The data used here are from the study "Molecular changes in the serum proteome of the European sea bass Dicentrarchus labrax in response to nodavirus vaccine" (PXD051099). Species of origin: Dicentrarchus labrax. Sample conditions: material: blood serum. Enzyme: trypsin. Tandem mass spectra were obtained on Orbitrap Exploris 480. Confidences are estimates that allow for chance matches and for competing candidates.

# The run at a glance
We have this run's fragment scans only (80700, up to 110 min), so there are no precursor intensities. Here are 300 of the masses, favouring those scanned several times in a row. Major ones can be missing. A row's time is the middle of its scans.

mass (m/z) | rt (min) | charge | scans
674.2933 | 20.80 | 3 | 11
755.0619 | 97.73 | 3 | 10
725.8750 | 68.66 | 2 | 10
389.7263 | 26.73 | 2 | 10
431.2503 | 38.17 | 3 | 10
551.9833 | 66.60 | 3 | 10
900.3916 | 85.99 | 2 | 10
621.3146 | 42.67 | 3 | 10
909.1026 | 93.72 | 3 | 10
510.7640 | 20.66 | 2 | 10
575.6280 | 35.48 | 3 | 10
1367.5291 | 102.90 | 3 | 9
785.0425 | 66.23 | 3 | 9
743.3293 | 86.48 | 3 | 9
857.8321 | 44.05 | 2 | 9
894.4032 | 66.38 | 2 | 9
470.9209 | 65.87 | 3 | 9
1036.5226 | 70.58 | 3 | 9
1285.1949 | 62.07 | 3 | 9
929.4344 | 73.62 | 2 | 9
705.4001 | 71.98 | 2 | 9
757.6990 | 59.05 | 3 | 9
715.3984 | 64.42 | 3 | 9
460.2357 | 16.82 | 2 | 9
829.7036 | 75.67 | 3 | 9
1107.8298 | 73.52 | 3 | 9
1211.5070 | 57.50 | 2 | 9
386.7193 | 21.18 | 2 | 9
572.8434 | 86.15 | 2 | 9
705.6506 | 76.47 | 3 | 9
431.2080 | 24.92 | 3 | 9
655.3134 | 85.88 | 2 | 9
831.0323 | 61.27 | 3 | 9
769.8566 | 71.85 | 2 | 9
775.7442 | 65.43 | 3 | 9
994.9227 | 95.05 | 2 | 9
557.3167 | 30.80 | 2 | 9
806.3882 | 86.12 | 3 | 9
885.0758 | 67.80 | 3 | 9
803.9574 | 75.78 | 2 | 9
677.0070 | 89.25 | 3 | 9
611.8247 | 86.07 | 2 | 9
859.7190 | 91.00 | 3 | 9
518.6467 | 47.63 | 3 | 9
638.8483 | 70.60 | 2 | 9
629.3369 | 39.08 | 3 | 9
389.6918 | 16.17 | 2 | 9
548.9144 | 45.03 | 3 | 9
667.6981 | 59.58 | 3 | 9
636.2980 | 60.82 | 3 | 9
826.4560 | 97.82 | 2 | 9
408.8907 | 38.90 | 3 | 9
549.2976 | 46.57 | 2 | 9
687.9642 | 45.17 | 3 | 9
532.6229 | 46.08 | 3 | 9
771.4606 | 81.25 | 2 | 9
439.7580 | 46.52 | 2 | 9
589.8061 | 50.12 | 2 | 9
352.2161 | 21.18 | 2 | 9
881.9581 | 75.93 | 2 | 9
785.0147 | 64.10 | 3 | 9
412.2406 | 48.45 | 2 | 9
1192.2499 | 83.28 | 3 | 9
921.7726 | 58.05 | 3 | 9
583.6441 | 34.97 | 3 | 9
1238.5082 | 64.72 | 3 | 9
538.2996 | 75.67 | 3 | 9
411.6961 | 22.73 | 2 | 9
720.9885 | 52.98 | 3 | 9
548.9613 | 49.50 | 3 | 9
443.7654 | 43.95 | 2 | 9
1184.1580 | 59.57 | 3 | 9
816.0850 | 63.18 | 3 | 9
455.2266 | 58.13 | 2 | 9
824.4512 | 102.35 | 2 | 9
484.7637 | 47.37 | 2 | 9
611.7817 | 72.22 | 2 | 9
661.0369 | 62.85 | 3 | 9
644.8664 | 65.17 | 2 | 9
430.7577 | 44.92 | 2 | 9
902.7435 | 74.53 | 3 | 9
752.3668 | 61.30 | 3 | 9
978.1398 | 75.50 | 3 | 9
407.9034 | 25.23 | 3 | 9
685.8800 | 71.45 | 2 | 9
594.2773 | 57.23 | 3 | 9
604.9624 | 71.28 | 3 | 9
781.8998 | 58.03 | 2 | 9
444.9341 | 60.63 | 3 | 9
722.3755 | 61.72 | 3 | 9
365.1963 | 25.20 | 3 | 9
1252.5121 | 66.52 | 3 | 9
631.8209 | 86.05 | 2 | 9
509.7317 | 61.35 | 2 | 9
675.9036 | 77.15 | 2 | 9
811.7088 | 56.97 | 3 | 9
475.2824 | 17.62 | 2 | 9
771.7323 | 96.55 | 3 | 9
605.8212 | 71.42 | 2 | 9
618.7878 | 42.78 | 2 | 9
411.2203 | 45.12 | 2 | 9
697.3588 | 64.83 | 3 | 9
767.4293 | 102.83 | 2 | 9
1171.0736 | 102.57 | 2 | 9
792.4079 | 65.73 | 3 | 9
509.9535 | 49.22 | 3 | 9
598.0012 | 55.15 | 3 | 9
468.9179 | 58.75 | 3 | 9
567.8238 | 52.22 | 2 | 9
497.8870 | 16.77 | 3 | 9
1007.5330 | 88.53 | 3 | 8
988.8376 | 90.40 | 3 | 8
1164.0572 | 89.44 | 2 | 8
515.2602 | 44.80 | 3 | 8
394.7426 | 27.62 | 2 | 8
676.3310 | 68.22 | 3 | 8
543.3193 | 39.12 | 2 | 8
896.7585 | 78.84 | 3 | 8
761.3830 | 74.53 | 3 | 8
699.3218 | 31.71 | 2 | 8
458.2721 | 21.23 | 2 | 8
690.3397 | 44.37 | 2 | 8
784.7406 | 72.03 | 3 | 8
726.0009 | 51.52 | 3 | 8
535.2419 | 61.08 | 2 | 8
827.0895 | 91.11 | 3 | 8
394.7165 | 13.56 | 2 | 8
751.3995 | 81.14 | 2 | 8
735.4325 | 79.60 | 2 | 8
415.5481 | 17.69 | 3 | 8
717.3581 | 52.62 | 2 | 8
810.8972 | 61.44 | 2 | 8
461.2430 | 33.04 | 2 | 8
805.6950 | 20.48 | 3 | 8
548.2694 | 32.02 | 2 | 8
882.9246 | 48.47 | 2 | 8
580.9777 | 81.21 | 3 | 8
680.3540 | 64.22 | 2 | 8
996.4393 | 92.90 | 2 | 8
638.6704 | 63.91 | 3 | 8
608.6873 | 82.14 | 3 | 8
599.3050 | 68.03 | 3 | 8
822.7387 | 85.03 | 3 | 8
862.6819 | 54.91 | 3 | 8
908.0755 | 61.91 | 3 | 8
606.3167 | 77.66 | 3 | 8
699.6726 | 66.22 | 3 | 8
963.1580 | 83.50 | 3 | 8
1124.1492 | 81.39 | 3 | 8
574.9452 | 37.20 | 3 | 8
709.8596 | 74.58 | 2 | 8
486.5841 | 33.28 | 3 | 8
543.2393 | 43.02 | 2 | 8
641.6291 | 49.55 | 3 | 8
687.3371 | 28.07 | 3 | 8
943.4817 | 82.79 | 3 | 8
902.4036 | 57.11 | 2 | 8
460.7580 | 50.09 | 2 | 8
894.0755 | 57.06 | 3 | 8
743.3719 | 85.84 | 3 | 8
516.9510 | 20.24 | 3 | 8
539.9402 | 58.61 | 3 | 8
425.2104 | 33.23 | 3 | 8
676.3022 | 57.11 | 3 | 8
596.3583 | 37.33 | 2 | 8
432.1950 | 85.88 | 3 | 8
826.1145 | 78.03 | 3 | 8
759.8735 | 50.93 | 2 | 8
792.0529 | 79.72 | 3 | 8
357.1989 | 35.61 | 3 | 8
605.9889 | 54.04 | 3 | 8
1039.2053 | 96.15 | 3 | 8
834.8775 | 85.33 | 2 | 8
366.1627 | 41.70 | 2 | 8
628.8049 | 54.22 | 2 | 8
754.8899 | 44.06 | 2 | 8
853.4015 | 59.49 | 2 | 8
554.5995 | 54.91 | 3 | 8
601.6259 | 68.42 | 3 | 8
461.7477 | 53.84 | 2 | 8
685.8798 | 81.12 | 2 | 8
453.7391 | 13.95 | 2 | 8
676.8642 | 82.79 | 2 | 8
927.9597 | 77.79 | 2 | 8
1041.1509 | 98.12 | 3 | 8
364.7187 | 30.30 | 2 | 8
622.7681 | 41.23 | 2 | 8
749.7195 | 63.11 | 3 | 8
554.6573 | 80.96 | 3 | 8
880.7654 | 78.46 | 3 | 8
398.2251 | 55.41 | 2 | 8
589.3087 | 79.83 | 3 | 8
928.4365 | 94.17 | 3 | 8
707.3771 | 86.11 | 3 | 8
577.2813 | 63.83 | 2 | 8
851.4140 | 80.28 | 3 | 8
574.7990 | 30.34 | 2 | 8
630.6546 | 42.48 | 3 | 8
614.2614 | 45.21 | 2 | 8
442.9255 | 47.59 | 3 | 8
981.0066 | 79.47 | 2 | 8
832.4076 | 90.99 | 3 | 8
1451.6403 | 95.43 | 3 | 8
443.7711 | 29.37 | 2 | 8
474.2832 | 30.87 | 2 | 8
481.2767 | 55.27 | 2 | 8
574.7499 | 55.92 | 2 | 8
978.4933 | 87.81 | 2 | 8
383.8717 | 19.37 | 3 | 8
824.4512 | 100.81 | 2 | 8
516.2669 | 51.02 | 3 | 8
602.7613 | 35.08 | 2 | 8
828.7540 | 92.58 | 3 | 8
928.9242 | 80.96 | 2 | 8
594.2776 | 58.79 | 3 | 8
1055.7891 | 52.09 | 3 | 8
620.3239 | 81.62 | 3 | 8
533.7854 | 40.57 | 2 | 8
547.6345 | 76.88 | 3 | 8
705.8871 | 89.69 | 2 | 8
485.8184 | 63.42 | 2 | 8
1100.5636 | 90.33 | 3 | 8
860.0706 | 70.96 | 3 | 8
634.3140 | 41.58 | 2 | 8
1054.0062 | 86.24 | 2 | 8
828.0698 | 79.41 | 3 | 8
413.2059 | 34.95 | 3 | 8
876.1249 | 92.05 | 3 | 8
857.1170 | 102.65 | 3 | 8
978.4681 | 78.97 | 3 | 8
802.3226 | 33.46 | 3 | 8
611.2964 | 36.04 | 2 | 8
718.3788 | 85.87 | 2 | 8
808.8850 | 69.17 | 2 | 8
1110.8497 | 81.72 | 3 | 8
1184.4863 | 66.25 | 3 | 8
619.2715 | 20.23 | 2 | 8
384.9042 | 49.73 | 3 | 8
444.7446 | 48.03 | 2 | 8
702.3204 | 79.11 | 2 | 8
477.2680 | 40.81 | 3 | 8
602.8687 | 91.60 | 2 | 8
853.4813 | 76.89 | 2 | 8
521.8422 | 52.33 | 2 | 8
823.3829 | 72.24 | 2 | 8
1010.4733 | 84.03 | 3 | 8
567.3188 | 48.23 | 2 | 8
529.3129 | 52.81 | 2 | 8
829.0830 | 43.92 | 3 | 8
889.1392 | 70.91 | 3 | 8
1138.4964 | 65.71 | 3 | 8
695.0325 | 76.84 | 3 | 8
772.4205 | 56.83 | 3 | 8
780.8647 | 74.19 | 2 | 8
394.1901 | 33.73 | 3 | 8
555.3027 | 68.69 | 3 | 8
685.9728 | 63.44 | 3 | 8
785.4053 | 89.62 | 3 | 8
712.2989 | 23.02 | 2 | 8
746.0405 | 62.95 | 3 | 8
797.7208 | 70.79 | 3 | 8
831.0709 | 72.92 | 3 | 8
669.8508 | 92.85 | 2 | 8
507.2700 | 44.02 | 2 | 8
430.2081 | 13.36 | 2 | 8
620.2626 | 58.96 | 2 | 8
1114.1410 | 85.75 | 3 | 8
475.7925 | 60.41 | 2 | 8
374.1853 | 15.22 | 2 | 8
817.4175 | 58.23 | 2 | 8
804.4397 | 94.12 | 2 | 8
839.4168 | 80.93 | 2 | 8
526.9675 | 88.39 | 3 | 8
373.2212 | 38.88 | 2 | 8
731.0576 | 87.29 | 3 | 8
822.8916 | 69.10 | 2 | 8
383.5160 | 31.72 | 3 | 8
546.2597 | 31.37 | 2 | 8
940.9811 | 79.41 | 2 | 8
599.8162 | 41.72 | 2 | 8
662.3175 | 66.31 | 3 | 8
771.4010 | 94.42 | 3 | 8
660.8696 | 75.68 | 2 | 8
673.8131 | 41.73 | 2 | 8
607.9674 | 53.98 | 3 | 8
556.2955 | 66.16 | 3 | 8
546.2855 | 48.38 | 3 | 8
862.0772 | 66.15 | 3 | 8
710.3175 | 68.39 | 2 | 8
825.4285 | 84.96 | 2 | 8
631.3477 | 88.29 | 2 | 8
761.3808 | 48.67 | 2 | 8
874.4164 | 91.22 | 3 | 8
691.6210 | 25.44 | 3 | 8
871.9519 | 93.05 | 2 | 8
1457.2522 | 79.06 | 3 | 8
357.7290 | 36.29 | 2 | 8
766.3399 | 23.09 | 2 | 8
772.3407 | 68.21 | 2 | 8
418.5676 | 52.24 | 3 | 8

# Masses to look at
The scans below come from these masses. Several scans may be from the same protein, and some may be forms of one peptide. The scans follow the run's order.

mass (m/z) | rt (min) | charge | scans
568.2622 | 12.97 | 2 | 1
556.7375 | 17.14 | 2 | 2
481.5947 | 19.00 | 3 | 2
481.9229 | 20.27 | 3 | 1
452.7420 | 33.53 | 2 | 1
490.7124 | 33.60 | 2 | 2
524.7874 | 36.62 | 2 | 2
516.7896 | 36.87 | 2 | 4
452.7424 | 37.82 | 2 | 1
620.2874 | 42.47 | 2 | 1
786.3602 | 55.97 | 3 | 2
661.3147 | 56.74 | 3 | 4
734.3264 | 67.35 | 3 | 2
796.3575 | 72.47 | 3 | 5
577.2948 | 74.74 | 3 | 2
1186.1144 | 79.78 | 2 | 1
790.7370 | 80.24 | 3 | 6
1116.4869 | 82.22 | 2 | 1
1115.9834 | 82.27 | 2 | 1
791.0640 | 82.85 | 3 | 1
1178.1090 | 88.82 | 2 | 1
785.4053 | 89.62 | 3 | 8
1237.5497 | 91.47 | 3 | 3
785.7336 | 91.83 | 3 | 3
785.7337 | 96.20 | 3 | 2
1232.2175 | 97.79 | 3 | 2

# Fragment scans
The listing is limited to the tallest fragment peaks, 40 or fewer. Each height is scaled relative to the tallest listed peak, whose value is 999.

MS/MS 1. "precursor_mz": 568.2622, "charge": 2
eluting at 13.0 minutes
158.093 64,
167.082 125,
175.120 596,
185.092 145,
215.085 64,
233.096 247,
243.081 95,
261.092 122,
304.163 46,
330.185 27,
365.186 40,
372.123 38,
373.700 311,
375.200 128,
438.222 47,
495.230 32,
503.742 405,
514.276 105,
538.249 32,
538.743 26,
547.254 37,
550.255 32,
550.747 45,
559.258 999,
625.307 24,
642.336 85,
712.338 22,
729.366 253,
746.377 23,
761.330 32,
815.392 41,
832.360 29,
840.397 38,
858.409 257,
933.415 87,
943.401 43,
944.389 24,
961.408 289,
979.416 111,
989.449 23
Likeliest peptide: EMESQRAER
Match probability: 0.99
What each peak is: 158.093 y1-NH3 | 175.120 y1 | 233.096 a2 | 243.081 b2-H2O | 261.092 b2 | 304.163 y2 | 330.185 y5++ | 365.186 y6-NH3++ | 372.123 b3-H2O | 373.700 y6++ | 375.200 y3 | 438.222 y7++ | 495.230 y8-NH3++ | 503.742 y8++ | 514.276 y4-NH3 | 559.258 precursor-H2O++ | 642.336 y5-NH3 | 729.366 y6-NH3 | 761.330 b6 | 832.360 b7 | 858.409 y7-NH3 | 933.415 a8 | 943.401 b8-H2O | 944.389 b8-NH3 | 961.408 b8 | 989.449 y8-NH3

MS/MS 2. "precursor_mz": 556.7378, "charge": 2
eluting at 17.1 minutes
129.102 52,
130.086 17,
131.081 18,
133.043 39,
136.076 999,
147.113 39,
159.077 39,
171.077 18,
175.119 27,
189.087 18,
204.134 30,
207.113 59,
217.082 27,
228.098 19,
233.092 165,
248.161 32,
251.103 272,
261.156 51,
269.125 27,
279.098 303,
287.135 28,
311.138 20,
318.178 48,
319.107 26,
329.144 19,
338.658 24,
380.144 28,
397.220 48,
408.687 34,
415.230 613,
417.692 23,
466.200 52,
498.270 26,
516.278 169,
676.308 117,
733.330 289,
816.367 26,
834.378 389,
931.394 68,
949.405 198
Likeliest peptide: YDTGC[+57.0215]TPGGGK
Match probability: 0.99
What each peak is: 129.102 y1-H2O | 130.086 y1-NH3 | 131.081 int. TG-CO | 133.043 imm C(cam) | 136.076 imm Y | 147.113 y1 | 159.077 int. TG | 189.087 int. DT-CO | 204.134 y2 | 217.082 int. DT | 251.103 a2 | 261.156 y3 | 269.125 int. PGGG | 279.098 b2 | 318.178 y4 | 319.107 int. TGC[+57.0215] | 338.658 y7++ | 380.144 b3 | 408.687 y9-H2O++ | 415.230 y5 | 417.692 y9++ | 466.200 y10-H2O++ | 498.270 y6-H2O | 516.278 y6 | 676.308 y7 | 733.330 y8 | 816.367 y9-H2O | 834.378 y9 | 931.394 y10-H2O | 949.405 y10

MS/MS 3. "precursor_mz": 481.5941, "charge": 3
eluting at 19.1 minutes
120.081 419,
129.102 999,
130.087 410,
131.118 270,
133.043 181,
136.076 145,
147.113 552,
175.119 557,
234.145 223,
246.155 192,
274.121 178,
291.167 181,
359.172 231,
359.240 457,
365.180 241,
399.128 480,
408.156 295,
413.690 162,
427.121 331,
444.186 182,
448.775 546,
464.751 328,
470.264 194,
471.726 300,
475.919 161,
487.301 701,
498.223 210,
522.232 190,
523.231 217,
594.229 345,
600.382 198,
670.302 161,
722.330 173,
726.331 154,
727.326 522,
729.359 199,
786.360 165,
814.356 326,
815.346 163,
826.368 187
Likeliest peptide: AERKEDNLQLAR
Match probability: 0.99
What each peak is: 175.119 y1 | 246.155 y2 | 359.240 y3 | 365.180 b6++ | 413.690 b7-NH3++ | 475.919 precursor-NH3+++ | 487.301 y4 | 600.382 y5 | 729.359 b6 | 826.368 b7-NH3

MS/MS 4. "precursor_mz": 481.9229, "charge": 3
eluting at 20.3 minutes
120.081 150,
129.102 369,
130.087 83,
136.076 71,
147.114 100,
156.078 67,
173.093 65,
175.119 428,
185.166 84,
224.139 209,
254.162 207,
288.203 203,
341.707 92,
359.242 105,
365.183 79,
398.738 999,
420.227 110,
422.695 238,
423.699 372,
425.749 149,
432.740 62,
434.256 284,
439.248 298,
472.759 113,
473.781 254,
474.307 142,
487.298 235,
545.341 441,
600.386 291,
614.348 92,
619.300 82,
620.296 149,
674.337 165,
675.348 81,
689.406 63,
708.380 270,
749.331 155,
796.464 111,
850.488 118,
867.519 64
Relative to scan 3, this peptide measures about 0.99 Da heavier. The peaks in common include scan 3's b6++, y1, y3, y4 and y5.
Likeliest peptide: AERKEDN[+0.9840]LQLAR
Match probability: 0.85
What each peak is: 173.093 a2 | 175.119 y1 | 359.242 y3 | 365.183 b6++ | 422.695 b7++ | 487.298 y4 | 600.386 y5

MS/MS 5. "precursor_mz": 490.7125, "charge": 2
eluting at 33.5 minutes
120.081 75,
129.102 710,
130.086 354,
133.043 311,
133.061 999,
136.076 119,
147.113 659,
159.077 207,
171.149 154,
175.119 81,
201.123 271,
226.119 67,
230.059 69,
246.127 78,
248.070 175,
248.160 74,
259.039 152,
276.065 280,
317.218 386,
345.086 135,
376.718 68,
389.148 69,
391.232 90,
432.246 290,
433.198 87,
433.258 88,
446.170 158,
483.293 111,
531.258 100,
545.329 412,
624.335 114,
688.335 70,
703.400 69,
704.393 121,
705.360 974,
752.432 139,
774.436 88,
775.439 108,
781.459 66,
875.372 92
Likeliest peptide: DC[+57.0215]C[+57.0215]LDGIK
Match probability: 0.99
What each peak is: 129.102 y1-H2O | 130.086 y1-NH3 | 133.043 imm C(cam) | 147.113 y1 | 248.070 a2 | 276.065 b2 | 317.218 y3 | 389.148 int. C[+57.0215]LD | 432.246 y4 | 433.198 y7++ | 446.170 int. C[+57.0215]LDG | 545.329 y5 | 688.335 y6-NH3 | 705.360 y6

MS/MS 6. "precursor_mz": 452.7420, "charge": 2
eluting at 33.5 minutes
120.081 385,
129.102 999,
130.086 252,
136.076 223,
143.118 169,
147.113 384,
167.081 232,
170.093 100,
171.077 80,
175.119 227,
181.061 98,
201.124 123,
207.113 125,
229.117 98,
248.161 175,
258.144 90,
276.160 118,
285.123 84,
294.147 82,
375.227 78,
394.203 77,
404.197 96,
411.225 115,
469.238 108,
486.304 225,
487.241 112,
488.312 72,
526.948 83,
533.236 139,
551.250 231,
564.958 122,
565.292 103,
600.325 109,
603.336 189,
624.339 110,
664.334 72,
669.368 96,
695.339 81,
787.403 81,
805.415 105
Likeliest peptide: VW[+15.9949]DIVEK
Match probability: 0.90
What each peak is: 129.102 y1-H2O | 130.086 y1-NH3 | 147.113 y1 | 258.144 y2-H2O | 276.160 y2 | 375.227 y3 | 394.203 y6-H2O++ | 488.312 y4 | 603.336 y5 | 787.403 y6-H2O | 805.415 y6

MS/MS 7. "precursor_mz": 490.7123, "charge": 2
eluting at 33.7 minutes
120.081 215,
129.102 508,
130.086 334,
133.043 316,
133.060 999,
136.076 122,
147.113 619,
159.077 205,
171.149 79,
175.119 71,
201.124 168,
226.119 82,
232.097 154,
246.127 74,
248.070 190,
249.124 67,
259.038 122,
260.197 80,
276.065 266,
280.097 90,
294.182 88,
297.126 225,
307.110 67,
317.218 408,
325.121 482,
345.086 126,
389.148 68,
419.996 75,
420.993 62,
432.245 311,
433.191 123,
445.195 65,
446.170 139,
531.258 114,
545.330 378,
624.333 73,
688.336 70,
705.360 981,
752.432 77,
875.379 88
The same precursor as scan 5 and at about the same time. Recurring here: scan 5's b2, y1, y3, y4, y5 and y6.
Likeliest peptide: DC[+57.0215]C[+57.0215]LDGIK
Match probability: 0.99
What each peak is: 129.102 y1-H2O | 130.086 y1-NH3 | 133.043 imm C(cam) | 147.113 y1 | 248.070 a2 | 260.197 y2 | 276.065 b2 | 317.218 y3 | 389.148 int. C[+57.0215]LD | 432.245 y4 | 446.170 int. C[+57.0215]LDG | 545.330 y5 | 688.336 y6-NH3 | 705.360 y6

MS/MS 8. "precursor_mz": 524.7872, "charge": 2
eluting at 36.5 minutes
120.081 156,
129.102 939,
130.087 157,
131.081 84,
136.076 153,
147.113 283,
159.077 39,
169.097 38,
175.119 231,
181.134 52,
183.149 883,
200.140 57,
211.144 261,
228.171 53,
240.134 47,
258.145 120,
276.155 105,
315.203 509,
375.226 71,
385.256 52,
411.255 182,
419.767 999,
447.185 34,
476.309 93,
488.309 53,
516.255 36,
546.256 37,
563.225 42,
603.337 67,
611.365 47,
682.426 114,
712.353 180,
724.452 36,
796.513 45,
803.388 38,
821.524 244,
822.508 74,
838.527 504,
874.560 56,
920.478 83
Against scan 6, this peptide measures about 144.09 Da heavier. The peaks in common include that scan's y1, y2, y3, y4 and y5.
Likeliest peptide: KVW[+31.9898]DIVEK
Match probability: 0.90
What each peak is: 129.102 y1-H2O | 130.087 y1-NH3 | 147.113 y1 | 211.144 b2-NH3 | 228.171 b2 | 258.145 y2-H2O | 276.155 y2 | 375.226 y3 | 488.309 y4 | 603.337 y5 | 803.388 y6-H2O | 920.478 y7

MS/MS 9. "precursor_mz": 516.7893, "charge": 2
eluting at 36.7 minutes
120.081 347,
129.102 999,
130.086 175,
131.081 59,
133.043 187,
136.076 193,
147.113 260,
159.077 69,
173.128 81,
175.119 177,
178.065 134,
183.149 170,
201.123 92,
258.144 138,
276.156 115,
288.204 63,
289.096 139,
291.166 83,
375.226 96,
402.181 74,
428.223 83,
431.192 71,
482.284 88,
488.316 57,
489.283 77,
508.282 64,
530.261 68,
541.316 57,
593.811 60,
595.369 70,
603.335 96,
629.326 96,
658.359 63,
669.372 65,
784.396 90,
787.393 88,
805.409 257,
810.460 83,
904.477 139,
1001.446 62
Against scan 6, the neutral mass is about 128.09 Da heavier. Recurring here: scan 6's y1, y2, y3, y5 and y6.
Likeliest peptide: KVW[+15.9949]DIVEK
Match probability: 0.90
What each peak is: 129.102 y1-H2O | 130.086 y1-NH3 | 147.113 y1 | 258.144 y2-H2O | 276.156 y2 | 375.226 y3 | 431.192 int. W[+15.9949]DI | 508.282 precursor-NH3++ | 530.261 int. VW[+15.9949]DI | 603.335 y5 | 658.359 b5 | 787.393 y6-H2O | 805.409 y6 | 904.477 y7

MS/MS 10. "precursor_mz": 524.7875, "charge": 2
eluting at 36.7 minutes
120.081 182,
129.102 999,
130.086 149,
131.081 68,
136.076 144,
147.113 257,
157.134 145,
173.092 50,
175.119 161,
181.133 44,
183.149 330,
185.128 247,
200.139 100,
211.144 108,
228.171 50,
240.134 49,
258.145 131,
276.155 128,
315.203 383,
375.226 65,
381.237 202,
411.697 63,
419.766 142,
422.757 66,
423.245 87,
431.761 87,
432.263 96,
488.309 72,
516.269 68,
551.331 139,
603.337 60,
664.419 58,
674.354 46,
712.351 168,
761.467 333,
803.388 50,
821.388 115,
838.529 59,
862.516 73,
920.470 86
Same precursor as scan 8 and at about the same time. The peaks in common include that scan's b2, y1, y2, y3, y4, y5 and y7.
Likeliest peptide: KVW[+31.9898]DIVEK
Match probability: 0.90
What each peak is: 129.102 y1-H2O | 130.086 y1-NH3 | 147.113 y1 | 211.144 b2-NH3 | 228.171 b2 | 258.145 y2-H2O | 276.155 y2 | 375.226 y3 | 488.309 y4 | 516.269 precursor-NH3++ | 603.337 y5 | 674.354 b5 | 803.388 y6-H2O | 920.470 y7

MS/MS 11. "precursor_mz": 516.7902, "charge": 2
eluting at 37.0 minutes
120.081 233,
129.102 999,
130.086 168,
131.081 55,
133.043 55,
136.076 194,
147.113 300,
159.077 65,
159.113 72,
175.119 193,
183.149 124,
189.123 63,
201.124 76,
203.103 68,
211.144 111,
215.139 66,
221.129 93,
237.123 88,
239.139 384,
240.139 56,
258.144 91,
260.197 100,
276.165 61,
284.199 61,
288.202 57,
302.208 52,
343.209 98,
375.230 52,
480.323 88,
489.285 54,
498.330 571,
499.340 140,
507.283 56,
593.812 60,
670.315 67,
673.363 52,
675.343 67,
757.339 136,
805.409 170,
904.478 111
The same precursor as scan 9 and at about the same time. Recurring here: that scan's y1, y3, y6 and y7.
Likeliest peptide: KVW[+15.9949]DIVEK
Match probability: 0.70
What each peak is: 129.102 y1-H2O | 130.086 y1-NH3 | 147.113 y1 | 211.144 b2-NH3 | 258.144 y2-H2O | 375.230 y3 | 805.409 y6 | 904.478 y7

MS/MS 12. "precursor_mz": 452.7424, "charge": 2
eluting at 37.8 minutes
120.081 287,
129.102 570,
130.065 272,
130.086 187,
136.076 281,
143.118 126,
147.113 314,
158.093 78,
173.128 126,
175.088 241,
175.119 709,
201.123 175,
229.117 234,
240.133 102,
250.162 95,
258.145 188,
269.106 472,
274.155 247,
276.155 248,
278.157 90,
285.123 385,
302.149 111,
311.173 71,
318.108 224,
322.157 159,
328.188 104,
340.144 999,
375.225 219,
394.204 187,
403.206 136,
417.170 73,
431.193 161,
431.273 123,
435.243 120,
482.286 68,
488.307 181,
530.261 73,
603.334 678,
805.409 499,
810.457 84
Same precursor as scan 6, but 4 min later. Recurring here: scan 6's y1, y2, y3, y4, y5 and y6.
Likeliest peptide: VW[+15.9949]DIVEK
Match probability: 0.90
What each peak is: 129.102 y1-H2O | 130.086 y1-NH3 | 147.113 y1 | 258.145 y2-H2O | 274.155 a2 | 276.155 y2 | 302.149 b2 | 328.188 int. DIV | 375.225 y3 | 394.204 y6-H2O++ | 403.206 y6++ | 431.193 int. W[+15.9949]DI | 488.307 y4 | 530.261 b4 | 603.334 y5 | 805.409 y6

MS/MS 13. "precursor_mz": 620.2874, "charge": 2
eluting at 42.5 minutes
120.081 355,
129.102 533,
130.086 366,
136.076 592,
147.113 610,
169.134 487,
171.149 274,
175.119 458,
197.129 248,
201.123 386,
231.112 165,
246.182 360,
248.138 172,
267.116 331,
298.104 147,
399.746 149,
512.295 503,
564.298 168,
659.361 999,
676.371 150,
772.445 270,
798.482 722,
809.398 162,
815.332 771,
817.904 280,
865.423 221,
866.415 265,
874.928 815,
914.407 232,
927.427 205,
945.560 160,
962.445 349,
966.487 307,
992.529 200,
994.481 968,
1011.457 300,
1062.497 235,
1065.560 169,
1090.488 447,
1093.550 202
Likeliest peptide: DIPVSYTC[+57.0215]ER
Match probability: 0.90
What each peak is: 136.076 imm Y | 175.119 y1 | 201.123 a2 | 815.332 y6 | 914.407 y7 | 1011.457 y8

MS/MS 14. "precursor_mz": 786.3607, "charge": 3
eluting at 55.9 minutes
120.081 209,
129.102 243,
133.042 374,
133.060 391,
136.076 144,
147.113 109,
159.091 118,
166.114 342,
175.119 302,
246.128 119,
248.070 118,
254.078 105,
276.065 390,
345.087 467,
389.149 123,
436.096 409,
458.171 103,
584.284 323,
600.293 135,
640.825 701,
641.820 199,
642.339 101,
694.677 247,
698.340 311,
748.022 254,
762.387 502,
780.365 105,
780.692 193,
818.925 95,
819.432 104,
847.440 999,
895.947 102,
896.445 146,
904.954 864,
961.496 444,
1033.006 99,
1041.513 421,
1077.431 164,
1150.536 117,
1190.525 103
Likeliest peptide: DC[+57.0215]C[+57.0215]LDGIKDIPVSYTC[+57.0215]ERR
Match probability: 0.99
What each peak is: 133.042 imm C(cam) | 136.076 imm Y | 166.114 y2++ | 175.119 y1 | 248.070 a2 | 276.065 b2 | 389.149 int. C[+57.0215]LD | 436.096 b3 | 584.284 y9++ | 640.825 y10++ | 694.677 y17+++ | 698.340 y11++ | 748.022 y18+++ | 762.387 y12++ | 780.365 precursor-H2O+++ | 780.692 precursor-NH3+++ | 818.925 y13++ | 819.432 y13++ isotope | 847.440 y14++ | 895.947 y15-H2O++ | 896.445 y15-NH3++ | 904.954 y15++ | 961.496 y16++ | 1033.006 y17-NH3++ | 1041.513 y17++ | 1077.431 b9 | 1150.536 y9-NH3 | 1190.525 b10

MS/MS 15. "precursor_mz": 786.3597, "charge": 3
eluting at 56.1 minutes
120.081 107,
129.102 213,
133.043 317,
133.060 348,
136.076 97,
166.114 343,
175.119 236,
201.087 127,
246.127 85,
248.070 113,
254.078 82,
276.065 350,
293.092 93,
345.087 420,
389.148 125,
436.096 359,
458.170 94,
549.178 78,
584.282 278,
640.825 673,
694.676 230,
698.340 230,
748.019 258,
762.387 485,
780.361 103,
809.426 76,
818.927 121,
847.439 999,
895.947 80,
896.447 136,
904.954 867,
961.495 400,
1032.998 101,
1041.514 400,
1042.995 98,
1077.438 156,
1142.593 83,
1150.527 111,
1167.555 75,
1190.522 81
Same precursor as scan 14 and at about the same time. The peaks in common include scan 14's y12++, y13++, y14++, y15++, y16++, y17++, y17+++ and y18+++.
Likeliest peptide: DC[+57.0215]C[+57.0215]LDGIKDIPVSYTC[+57.0215]ERR
Match probability: 0.99
What each peak is: 133.043 imm C(cam) | 136.076 imm Y | 166.114 y2++ | 175.119 y1 | 248.070 a2 | 276.065 b2 | 389.148 int. C[+57.0215]LD | 436.096 b3 | 549.178 b4 | 584.282 y9++ | 640.825 y10++ | 694.676 y17+++ | 698.340 y11++ | 748.019 y18+++ | 762.387 y12++ | 780.361 precursor-H2O+++ | 818.927 y13++ | 847.439 y14++ | 895.947 y15-H2O++ | 896.447 y15-NH3++ | 904.954 y15++ | 961.495 y16++ | 1032.998 y17-NH3++ | 1041.514 y17++ | 1077.438 b9 | 1150.527 y9-NH3 | 1167.555 y9 | 1190.522 b10

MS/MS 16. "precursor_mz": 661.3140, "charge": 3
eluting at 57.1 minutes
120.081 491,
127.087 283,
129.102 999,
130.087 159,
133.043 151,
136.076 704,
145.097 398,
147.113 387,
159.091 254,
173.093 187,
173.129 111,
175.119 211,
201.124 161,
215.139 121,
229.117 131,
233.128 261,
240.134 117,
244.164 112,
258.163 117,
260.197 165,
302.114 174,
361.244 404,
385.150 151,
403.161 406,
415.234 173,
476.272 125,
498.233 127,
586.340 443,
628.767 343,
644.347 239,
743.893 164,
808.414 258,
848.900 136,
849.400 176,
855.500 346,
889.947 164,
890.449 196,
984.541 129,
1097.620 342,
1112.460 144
Likeliest peptide: VWDIVEKYDTGC[+57.0215]TPGGGK
Match probability: 0.60
What each peak is: 129.102 y1-H2O | 130.087 y1-NH3 | 133.043 imm C(cam) | 136.076 imm Y | 147.113 y1 | 159.091 imm W | 258.163 a2 | 415.234 y5 | 848.900 y16++ | 849.400 y16++ isotope | 1112.460 y11

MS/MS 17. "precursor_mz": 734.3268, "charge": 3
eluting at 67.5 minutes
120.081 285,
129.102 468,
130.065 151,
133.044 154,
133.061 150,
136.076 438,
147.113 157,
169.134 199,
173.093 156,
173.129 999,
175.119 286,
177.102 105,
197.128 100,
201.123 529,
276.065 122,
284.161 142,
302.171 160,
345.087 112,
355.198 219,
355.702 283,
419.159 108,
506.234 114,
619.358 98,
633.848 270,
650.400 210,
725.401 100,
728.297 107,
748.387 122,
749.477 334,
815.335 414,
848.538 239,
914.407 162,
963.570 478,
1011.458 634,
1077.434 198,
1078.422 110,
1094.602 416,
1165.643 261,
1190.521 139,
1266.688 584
Compared with scan 15, this peptide measures about 156.10 Da lighter. Recurring here: that scan's b2, b9, b10 and y1. Moved by the same mass, divided by the ion's charge: scan 15's y9 to 1011.458 (y8 here), y9++ to 506.234 (y8++ here).
Likeliest peptide: DC[+57.0215]C[+57.0215]LDGIKDIPVSYTC[+57.0215]ER
Match probability: 0.90
What each peak is: 133.044 imm C(cam) | 136.076 imm Y | 175.119 y1 | 276.065 b2 | 284.161 int. PVS | 506.234 y8++ | 728.297 y5 | 815.335 y6 | 914.407 y7 | 1011.458 y8 | 1077.434 b9 | 1190.521 b10

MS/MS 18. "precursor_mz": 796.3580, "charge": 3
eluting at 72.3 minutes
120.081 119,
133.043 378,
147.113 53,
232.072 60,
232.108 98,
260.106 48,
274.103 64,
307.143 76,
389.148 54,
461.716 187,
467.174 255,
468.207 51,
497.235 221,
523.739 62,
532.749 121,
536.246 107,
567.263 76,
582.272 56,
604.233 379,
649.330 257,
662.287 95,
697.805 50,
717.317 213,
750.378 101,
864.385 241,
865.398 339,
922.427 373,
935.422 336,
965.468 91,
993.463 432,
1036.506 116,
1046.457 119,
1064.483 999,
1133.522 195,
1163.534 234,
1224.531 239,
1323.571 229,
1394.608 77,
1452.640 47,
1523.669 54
Likeliest peptide: RSEYITDGAAC[+57.0215]VEAFLHC[+57.0215]C[+57.0215]K
Match probability: 0.99
What each peak is: 120.081 imm F | 133.043 imm C(cam) | 147.113 y1 | 260.106 int. C[+57.0215]V | 274.103 int. TDG | 307.143 y2 | 389.148 int. C[+57.0215]VE | 461.716 b8++ | 467.174 y3 | 497.235 b9++ | 532.749 b10++ | 536.246 b4 | 582.272 y9++ | 604.233 y4 | 649.330 b5 | 662.287 y10++ | 697.805 y11++ | 717.317 y5 | 750.378 b6 | 864.385 y6 | 865.398 b7 | 922.427 b8 | 935.422 y7 | 965.468 a9 | 993.463 b9 | 1046.457 y8-H2O | 1163.534 y9 | 1224.531 b11 | 1323.571 y10 | 1394.608 y11 | 1452.640 b13 | 1523.669 b14

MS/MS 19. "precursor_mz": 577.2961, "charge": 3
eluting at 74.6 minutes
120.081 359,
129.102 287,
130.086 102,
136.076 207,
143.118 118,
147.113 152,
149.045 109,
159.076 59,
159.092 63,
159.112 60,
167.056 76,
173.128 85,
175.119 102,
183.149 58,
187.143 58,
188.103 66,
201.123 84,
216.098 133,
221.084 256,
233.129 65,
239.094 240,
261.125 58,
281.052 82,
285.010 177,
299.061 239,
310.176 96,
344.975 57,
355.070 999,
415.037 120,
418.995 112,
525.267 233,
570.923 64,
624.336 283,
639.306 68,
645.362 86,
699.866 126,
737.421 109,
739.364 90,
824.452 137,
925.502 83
Likeliest peptide: NTIM[+15.9949]EVTTSLVSQYK
Match probability: 0.99
What each peak is: 129.102 y1-H2O | 130.086 y1-NH3 | 136.076 imm Y | 147.113 y1 | 188.103 a2 | 216.098 b2 | 310.176 y2 | 525.267 y4 | 624.336 y5 | 737.421 y6 | 824.452 y7 | 925.502 y8

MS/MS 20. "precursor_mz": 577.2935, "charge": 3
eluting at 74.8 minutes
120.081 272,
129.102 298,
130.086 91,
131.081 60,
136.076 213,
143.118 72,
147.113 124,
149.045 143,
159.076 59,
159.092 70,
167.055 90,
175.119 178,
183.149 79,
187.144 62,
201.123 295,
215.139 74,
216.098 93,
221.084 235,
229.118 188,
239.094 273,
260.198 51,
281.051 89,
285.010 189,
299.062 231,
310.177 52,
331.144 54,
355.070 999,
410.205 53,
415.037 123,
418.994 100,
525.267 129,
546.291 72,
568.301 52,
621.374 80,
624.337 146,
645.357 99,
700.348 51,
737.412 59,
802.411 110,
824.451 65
Same precursor as scan 19 and at about the same time. Shared peaks include that scan's b2, y1, y2, y4, y5, y6 and y7.
Likeliest peptide: NTIM[+15.9949]EVTTSLVSQYK
Match probability: 0.99
What each peak is: 129.102 y1-H2O | 130.086 y1-NH3 | 136.076 imm Y | 147.113 y1 | 216.098 b2 | 310.177 y2 | 525.267 y4 | 624.337 y5 | 737.412 y6 | 824.451 y7

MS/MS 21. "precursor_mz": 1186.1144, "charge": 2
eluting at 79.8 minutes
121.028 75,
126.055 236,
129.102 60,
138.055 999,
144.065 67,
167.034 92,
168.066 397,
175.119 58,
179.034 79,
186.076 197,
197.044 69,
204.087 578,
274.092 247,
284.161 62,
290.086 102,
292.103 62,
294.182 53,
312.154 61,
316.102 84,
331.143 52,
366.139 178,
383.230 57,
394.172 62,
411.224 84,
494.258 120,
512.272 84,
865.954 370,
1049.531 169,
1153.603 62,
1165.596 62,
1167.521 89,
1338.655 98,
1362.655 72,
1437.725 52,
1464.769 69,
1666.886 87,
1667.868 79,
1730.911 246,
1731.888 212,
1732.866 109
Likeliest peptide: NTIM[+15.9949]EVTTSLVSQYKDQLQR via the M+1 peak
Match probability: 0.55
Next best: N[+0.9840]TIM[+15.9949]EVTTSLVSQYKDQLQR (prob. 0.05)
A deamidated peptide is hard to tell from a heavier isotope of the unmodified one.
What each peak is under the best match: 175.119 y1 | 312.154 b3-NH3 | 1153.603 precursor-CH4SO++ | 1165.596 y9 | 1464.769 y12 | 1666.886 y14

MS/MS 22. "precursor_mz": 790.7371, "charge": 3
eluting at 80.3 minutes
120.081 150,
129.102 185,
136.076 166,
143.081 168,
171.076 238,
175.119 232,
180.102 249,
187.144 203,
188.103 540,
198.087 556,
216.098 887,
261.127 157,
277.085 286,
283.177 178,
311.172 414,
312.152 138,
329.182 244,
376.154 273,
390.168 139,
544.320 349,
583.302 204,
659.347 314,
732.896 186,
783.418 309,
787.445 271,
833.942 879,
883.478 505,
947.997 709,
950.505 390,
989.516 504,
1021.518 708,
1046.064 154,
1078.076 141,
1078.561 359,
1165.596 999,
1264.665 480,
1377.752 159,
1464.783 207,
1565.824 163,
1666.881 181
Against scan 19, the neutral mass is about 640.32 Da heavier. The peaks in common include that scan's b2. Shifted by that mass: that scan's y1 to 787.445 (y6 here), y2 to 950.505 (y7 here), y4 to 1165.596 (y9 here), y5 to 1264.665 (y10 here), y6 to 1377.752 (y11 here).
Likeliest peptide: NTIM[+15.9949]EVTTSLVSQYKDQLQR
Match probability: 0.99
What each peak is: 136.076 imm Y | 175.119 y1 | 188.103 a2 | 198.087 b2-H2O | 216.098 b2 | 261.127 int. IM[+15.9949] | 277.085 int. M[+15.9949]E | 311.172 b3-H2O | 312.152 b3-NH3 | 329.182 b3 | 376.154 int. M[+15.9949]EV | 390.168 int. IM[+15.9949]E | 544.320 y4 | 583.302 y9++ | 659.347 y5 | 732.896 y12++ | 783.418 y13++ | 787.445 y6 | 833.942 y14++ | 883.478 y15++ | 947.997 y16++ | 950.505 y7 | 989.516 y17-CH4SO++ | 1021.518 y17++ | 1078.561 y8 | 1165.596 y9 | 1264.665 y10 | 1377.752 y11 | 1464.783 y12 | 1565.824 y13 | 1666.881 y14

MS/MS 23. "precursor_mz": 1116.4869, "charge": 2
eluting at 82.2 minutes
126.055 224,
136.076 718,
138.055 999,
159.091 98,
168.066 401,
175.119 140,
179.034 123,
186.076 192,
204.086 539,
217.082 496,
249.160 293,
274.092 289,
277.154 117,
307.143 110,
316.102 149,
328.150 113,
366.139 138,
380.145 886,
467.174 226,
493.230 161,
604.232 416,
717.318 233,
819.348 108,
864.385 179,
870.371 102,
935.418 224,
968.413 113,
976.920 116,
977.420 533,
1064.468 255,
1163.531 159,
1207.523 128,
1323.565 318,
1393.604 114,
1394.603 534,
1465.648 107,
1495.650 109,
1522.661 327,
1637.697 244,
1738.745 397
Likeliest peptide: SEYITDGAAC[+57.0215]VEAFLHC[+57.0215]C[+57.0215]K via the M+1 peak
Match probability: 0.99
What each peak is: 136.076 imm Y | 217.082 b2 | 249.160 int. YI-CO | 277.154 int. YI | 307.143 y2 | 380.145 b3 | 467.174 y3 | 493.230 b4 | 604.232 y4 | 717.318 y5 | 819.348 y14++ | 864.385 y6 | 935.418 y7 | 1064.468 y8 | 1163.531 y9 | 1323.565 y10 | 1394.603 y11 | 1465.648 y12 | 1522.661 y13 | 1637.697 y14 | 1738.745 y15

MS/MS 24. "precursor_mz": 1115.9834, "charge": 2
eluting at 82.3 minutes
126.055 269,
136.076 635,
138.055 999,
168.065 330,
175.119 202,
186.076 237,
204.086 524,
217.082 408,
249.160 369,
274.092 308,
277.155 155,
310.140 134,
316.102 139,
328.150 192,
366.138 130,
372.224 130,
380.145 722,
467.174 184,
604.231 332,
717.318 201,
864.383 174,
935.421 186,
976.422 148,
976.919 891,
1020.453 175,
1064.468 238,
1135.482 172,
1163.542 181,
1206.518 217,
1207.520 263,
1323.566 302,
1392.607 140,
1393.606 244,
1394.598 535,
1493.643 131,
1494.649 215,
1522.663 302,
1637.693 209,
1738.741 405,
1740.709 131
Against scan 18, this peptide measures about 156.10 Da lighter. Shared peaks include that scan's y3, y4, y5, y6, y7, y9, y10 and y11. Moved by the same mass: scan 18's b4 to 380.145 (b3 here).
Likeliest peptide: SEYITDGAAC[+57.0215]VEAFLHC[+57.0215]C[+57.0215]K
Match probability: 0.99
What each peak is: 136.076 imm Y | 217.082 b2 | 249.160 int. YI-CO | 277.155 int. YI | 380.145 b3 | 467.174 y3 | 604.231 y4 | 717.318 y5 | 864.383 y6 | 935.421 y7 | 1064.468 y8 | 1163.542 y9 | 1323.566 y10 | 1394.598 y11 | 1522.663 y13 | 1637.693 y14 | 1738.741 y15

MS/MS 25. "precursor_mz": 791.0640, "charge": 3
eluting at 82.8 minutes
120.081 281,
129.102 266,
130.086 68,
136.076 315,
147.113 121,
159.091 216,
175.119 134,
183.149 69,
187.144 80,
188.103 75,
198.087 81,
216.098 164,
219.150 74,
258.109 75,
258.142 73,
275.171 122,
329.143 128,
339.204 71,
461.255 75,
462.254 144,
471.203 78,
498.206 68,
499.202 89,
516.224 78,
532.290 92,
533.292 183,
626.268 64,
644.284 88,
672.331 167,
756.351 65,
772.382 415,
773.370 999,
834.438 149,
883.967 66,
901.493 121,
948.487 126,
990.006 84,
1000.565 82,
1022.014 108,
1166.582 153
Likeliest peptide: NTIM[+15.9949]EVTTSLVSQYKDQLQ[+0.9840]R
Match probability: 0.40
Next best: NTIM[+15.9949]EVTTSLVSQ[+0.9840]YKDQLQR (prob. 0.25); NTIM[+15.9949]EVTTSLVSQYKDQ[+0.9840]LQR (prob. 0.25)
Localization is not certain.
What each peak is under the best match: 136.076 imm Y | 175.119 y1 | 188.103 a2 | 198.087 b2-H2O | 216.098 b2 | 834.438 y14++ | 883.967 y15++ | 948.487 y16++ | 990.006 y17-CH4SO++ | 1022.014 y17++ | 1166.582 y9

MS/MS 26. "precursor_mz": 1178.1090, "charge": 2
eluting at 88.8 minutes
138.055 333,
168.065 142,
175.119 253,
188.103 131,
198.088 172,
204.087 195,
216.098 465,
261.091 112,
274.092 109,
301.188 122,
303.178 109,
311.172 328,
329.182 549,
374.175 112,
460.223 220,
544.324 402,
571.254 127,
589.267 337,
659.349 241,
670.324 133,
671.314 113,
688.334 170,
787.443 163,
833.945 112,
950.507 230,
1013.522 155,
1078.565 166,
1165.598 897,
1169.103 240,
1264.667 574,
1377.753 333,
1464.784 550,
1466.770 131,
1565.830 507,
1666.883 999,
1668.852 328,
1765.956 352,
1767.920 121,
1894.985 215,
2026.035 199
Likeliest peptide: NTIMEVTTSLVSQYKDQLQR via the M+1 peak
Match probability: 0.99
What each peak is: 175.119 y1 | 188.103 a2 | 198.088 b2-H2O | 216.098 b2 | 261.091 int. ME | 301.188 a3 | 303.178 y2 | 311.172 b3-H2O | 329.182 b3 | 374.175 int. IME | 460.223 b4 | 544.324 y4 | 571.254 b5-H2O | 589.267 b5 | 659.349 y5 | 670.324 b6-H2O | 671.314 b6-NH3 | 688.334 b6 | 787.443 y6 | 833.945 y14++ | 950.507 y7 | 1013.522 y17++ | 1078.565 y8 | 1165.598 y9 | 1169.103 precursor-NH3++ | 1264.667 y10 | 1377.753 y11 | 1464.784 y12 | 1565.830 y13 | 1666.883 y14 | 1765.956 y15 | 1894.985 y16 | 2026.035 y17

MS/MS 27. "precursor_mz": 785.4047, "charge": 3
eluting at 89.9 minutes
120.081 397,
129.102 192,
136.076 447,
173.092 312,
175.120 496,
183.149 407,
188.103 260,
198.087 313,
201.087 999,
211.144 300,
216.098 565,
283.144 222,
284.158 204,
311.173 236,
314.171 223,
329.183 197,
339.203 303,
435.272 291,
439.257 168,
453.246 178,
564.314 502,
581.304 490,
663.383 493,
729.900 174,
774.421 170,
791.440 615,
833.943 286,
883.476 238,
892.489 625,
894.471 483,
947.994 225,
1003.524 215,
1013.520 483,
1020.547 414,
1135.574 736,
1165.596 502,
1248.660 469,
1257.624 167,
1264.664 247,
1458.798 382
Relative to scan 22, this peptide measures about 16.00 Da lighter. Recurring here: that scan's b2, b3, y1, y9, y10, y14++, y15++ and y16++. Shifted by that mass, divided by the ion's charge: scan 22's y17++ to 1013.520.
Likeliest peptide: NTIMEVTTSLVSQYKDQLQR
Match probability: 0.90
What each peak is: 136.076 imm Y | 175.120 y1 | 188.103 a2 | 198.087 b2-H2O | 216.098 b2 | 311.173 b3-H2O | 329.183 b3 | 774.421 y13-H2O++ | 833.943 y14++ | 883.476 y15++ | 947.994 y16++ | 1013.520 y17++ | 1165.596 y9 | 1264.664 y10
Apparently also in the isolation window: AELPLQNQPLLDQTQVEFIR, 3+, precursor 784.76. Ions: 201.087 b2 | 314.171 b3 | 435.272 y3 | 564.314 y4 | 663.383 y5 | 791.440 y6 | 892.489 y7 | 894.471 b8 | 1020.547 y8 | 1135.574 y9 | 1248.660 y10 | 1458.798 y12

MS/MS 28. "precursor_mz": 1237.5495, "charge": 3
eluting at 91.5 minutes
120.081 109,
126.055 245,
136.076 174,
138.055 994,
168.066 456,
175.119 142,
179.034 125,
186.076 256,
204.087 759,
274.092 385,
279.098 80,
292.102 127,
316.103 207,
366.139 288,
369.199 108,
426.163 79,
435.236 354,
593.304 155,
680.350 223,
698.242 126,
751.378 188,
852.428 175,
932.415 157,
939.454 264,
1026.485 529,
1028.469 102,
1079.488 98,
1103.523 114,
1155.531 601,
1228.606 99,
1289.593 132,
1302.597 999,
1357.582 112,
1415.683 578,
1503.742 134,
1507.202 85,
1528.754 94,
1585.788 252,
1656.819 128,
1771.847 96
Likeliest peptide: YDTGC[+57.0215]TPGGGKDSM[+15.9949]SVFYDAGLLFESSTASGTPYR
Match probability: 0.90
What each peak is: 120.081 imm F | 136.076 imm Y | 175.119 y1 | 279.098 b2 | 426.163 int. FYD | 435.236 y3 | 593.304 y5 | 698.242 b6 | 751.378 y7 | 852.428 y8 | 939.454 y9 | 1026.485 y10 | 1155.531 y11 | 1302.597 y12 | 1415.683 y13 | 1507.202 y29++ | 1528.754 y14 | 1585.788 y15 | 1656.819 y16 | 1771.847 y17

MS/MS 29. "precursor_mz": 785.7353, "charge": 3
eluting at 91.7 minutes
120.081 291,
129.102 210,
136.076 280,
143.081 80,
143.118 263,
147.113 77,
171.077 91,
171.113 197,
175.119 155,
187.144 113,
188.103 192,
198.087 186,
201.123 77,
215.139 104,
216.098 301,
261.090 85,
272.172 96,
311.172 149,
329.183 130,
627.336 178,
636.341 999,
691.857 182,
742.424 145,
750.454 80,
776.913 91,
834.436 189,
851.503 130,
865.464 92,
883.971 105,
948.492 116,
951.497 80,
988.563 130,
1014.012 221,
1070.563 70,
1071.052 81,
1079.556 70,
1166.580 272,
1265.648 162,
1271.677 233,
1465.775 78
Compared with scan 27, the neutral mass is about 0.99 Da heavier. Recurring here: that scan's b2, b3 and y1. Moved by the same mass, divided by the ion's charge: that scan's y9 to 1166.580, y10 to 1265.648, y14++ to 834.436, y15++ to 883.971, y16++ to 948.492.
Likeliest peptide: NTIMEVTTSLVSQYKDQLQ[+0.9840]R
Match probability: 0.55
Next best: NTIMEVTTSLVSQYKDQ[+0.9840]LQR (prob. 0.35)
Localization is not certain.
What each peak is under the best match: 136.076 imm Y | 175.119 y1 | 187.144 int. TI-CO | 188.103 a2 | 198.087 b2-H2O | 201.123 int. VT | 215.139 int. TI | 216.098 b2 | 261.090 int. ME | 311.172 b3-H2O | 329.183 b3 | 834.436 y14++ | 883.971 y15++ | 948.492 y16++ | 951.497 y7 | 1014.012 y17++ | 1070.563 y18++ | 1079.556 y8 | 1166.580 y9 | 1265.648 y10 | 1465.775 y12

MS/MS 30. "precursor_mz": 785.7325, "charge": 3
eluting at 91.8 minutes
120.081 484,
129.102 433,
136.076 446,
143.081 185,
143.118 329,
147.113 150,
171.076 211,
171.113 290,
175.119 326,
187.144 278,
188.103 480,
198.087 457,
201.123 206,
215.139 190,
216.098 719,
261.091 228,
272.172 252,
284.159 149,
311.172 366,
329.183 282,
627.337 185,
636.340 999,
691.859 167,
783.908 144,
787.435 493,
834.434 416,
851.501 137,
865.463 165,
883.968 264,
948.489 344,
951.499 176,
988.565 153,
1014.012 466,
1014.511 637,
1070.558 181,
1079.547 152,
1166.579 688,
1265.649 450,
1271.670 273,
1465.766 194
Likeliest peptide: NTIMEVTTSLVSQYKDQLQ[+0.9840]R
Match probability: 0.40
Next best: NTIMEVTTSLVSQYKDQ[+0.9840]LQR (prob. 0.25); NTIMEVTTSLVSQ[+0.9840]YKDQLQR (prob. 0.25)
Localization is not certain.
What each peak is under the best match: 136.076 imm Y | 175.119 y1 | 187.144 int. TI-CO | 188.103 a2 | 198.087 b2-H2O | 201.123 int. VT | 215.139 int. TI | 216.098 b2 | 261.091 int. ME | 311.172 b3-H2O | 329.183 b3 | 783.908 y13++ | 834.434 y14++ | 883.968 y15++ | 948.489 y16++ | 951.499 y7 | 1014.012 y17++ | 1014.511 y17++ isotope | 1070.558 y18++ | 1079.547 y8 | 1166.579 y9 | 1265.649 y10 | 1465.766 y12

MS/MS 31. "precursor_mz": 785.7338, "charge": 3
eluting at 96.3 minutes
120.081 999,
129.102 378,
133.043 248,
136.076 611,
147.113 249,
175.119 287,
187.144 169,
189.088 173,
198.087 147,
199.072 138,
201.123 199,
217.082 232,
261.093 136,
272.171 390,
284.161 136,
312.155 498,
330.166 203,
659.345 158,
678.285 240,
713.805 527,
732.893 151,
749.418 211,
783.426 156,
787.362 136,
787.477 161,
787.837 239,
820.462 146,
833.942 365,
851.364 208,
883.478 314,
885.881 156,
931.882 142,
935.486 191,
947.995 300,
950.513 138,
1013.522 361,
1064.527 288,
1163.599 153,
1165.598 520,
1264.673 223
Relative to scan 27, this peptide measures about 0.99 Da heavier. Shared peaks include scan 27's y1, y9, y10, y14++, y15++, y16++ and y17++. Shifted by that mass: that scan's b2 to 217.082, b3 to 330.166.
Likeliest peptide: N[+0.9840]TIMEVTTSLVSQYKDQLQR
Match probability: 0.98
What each peak is: 136.076 imm Y | 175.119 y1 | 189.088 a2 | 199.072 b2-H2O | 201.123 int. VT | 217.082 b2 | 261.093 int. ME | 312.155 b3-H2O | 330.166 b3 | 659.345 y5 | 732.893 y12++ | 783.426 y13++ | 833.942 y14++ | 883.478 y15++ | 947.995 y16++ | 950.513 y7 | 1013.522 y17++ | 1165.598 y9 | 1264.673 y10

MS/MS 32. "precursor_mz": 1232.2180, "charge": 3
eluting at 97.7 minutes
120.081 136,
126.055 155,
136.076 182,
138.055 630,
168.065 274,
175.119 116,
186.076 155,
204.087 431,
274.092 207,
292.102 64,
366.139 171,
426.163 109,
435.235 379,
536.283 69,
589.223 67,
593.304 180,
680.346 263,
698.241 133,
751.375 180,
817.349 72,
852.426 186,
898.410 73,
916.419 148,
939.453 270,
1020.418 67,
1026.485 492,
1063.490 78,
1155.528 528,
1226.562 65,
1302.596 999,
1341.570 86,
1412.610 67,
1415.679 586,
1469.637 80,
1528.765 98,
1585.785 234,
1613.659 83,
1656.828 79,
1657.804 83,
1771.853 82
Relative to scan 28, the neutral mass is about 15.99 Da lighter. The peaks in common include that scan's y10, y11, y12, y13, y14, y15, y16 and y17.
Likeliest peptide: YDTGC[+57.0215]TPGGGKDSMSVFYDAGLLFESSTASGTPYR
Match probability: 0.99
What each peak is: 120.081 imm F | 136.076 imm Y | 175.119 y1 | 426.163 int. FYD | 435.235 y3 | 536.283 y4 | 593.304 y5 | 698.241 b6 | 751.375 y7 | 852.426 y8 | 939.453 y9 | 1026.485 y10 | 1155.528 y11 | 1302.596 y12 | 1415.679 y13 | 1528.765 y14 | 1585.785 y15 | 1613.659 b16 | 1656.828 y16 | 1771.853 y17

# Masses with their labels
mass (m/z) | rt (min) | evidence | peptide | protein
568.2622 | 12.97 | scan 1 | EMESQRAER | Complement C3 (A0A8C4HN87)
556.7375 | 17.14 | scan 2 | YDTGC[+57.0215]TPGGGK | Complement C3 (A0A8C4HN87)
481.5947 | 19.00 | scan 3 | AERKEDNLQLAR | Complement C3 (A0A8C4HN87)
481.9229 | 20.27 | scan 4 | AERKEDN[+0.9840]LQLAR | Complement C3 (A0A8C4HN87)
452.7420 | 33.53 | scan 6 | VW[+15.9949]DIVEK | Complement C3 (A0A8C4HN87)
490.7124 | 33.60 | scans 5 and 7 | DC[+57.0215]C[+57.0215]LDGIK | Complement C3 (A0A8C4HN87)
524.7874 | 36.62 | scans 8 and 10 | KVW[+31.9898]DIVEK | Complement C3 (A0A8C4HN87)
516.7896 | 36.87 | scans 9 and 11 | KVW[+15.9949]DIVEK | Complement C3 (A0A8C4HN87)
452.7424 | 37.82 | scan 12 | VW[+15.9949]DIVEK | Complement C3 (A0A8C4HN87)
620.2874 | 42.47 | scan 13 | DIPVSYTC[+57.0215]ER | Complement C3 (A0A8C4HN87)
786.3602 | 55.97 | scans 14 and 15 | DC[+57.0215]C[+57.0215]LDGIKDIPVSYTC[+57.0215]ERR | Complement C3 (A0A8C4HN87)
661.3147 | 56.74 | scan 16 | VWDIVEKYDTGC[+57.0215]TPGGGK (uncertain) | Complement C3 (A0A8C4HN87), if the peptide is right
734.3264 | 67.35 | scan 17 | DC[+57.0215]C[+57.0215]LDGIKDIPVSYTC[+57.0215]ER | Complement C3 (A0A8C4HN87)
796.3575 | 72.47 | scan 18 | RSEYITDGAAC[+57.0215]VEAFLHC[+57.0215]C[+57.0215]K | Complement C3 (A0A8C4HN87)
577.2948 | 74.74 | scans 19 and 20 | NTIM[+15.9949]EVTTSLVSQYK | Complement C3 (A0A8C4HN87)
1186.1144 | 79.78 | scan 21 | NTIM[+15.9949]EVTTSLVSQYKDQLQR via the M+1 peak (uncertain) | Complement C3 (A0A8C4HN87), if the peptide is right
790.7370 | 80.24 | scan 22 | NTIM[+15.9949]EVTTSLVSQYKDQLQR | Complement C3 (A0A8C4HN87)
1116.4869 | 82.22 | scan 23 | SEYITDGAAC[+57.0215]VEAFLHC[+57.0215]C[+57.0215]K via the M+1 peak | Complement C3 (A0A8C4HN87)
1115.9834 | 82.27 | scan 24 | SEYITDGAAC[+57.0215]VEAFLHC[+57.0215]C[+57.0215]K | Complement C3 (A0A8C4HN87)
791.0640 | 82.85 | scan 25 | NTIM[+15.9949]EVTTSLVSQYKDQLQ[+0.9840]R (site uncertain) | Complement C3 (A0A8C4HN87)
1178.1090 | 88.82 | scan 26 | NTIMEVTTSLVSQYKDQLQR via the M+1 peak | Complement C3 (A0A8C4HN87)
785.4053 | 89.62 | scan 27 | NTIMEVTTSLVSQYKDQLQR | Complement C3 (A0A8C4HN87)
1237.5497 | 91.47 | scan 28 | YDTGC[+57.0215]TPGGGKDSM[+15.9949]SVFYDAGLLFESSTASGTPYR | Complement C3 (A0A8C4HN87)
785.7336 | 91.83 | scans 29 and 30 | NTIMEVTTSLVSQYKDQLQ[+0.9840]R (site uncertain) | Complement C3 (A0A8C4HN87)
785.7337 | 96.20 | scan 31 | N[+0.9840]TIMEVTTSLVSQYKDQLQR | Complement C3 (A0A8C4HN87)
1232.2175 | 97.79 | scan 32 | YDTGC[+57.0215]TPGGGKDSMSVFYDAGLLFESSTASGTPYR | Complement C3 (A0A8C4HN87)

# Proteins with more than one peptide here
- Scans 1, 2, 3, 4, 5, 6, 7, 8, 9, 10, 12, 13, 14, 15, 17, 18, 19, 20, 22, 23, 24, 25, 26, 27, 28, 29, 30, 31 and 32: 14 peptides of Complement C3 (LOC127354389, A0A8C4HN87). These scans cover residues 602-644 and 658-733 of its 1641 residues. Scans 11, 16 and 21 may belong here too.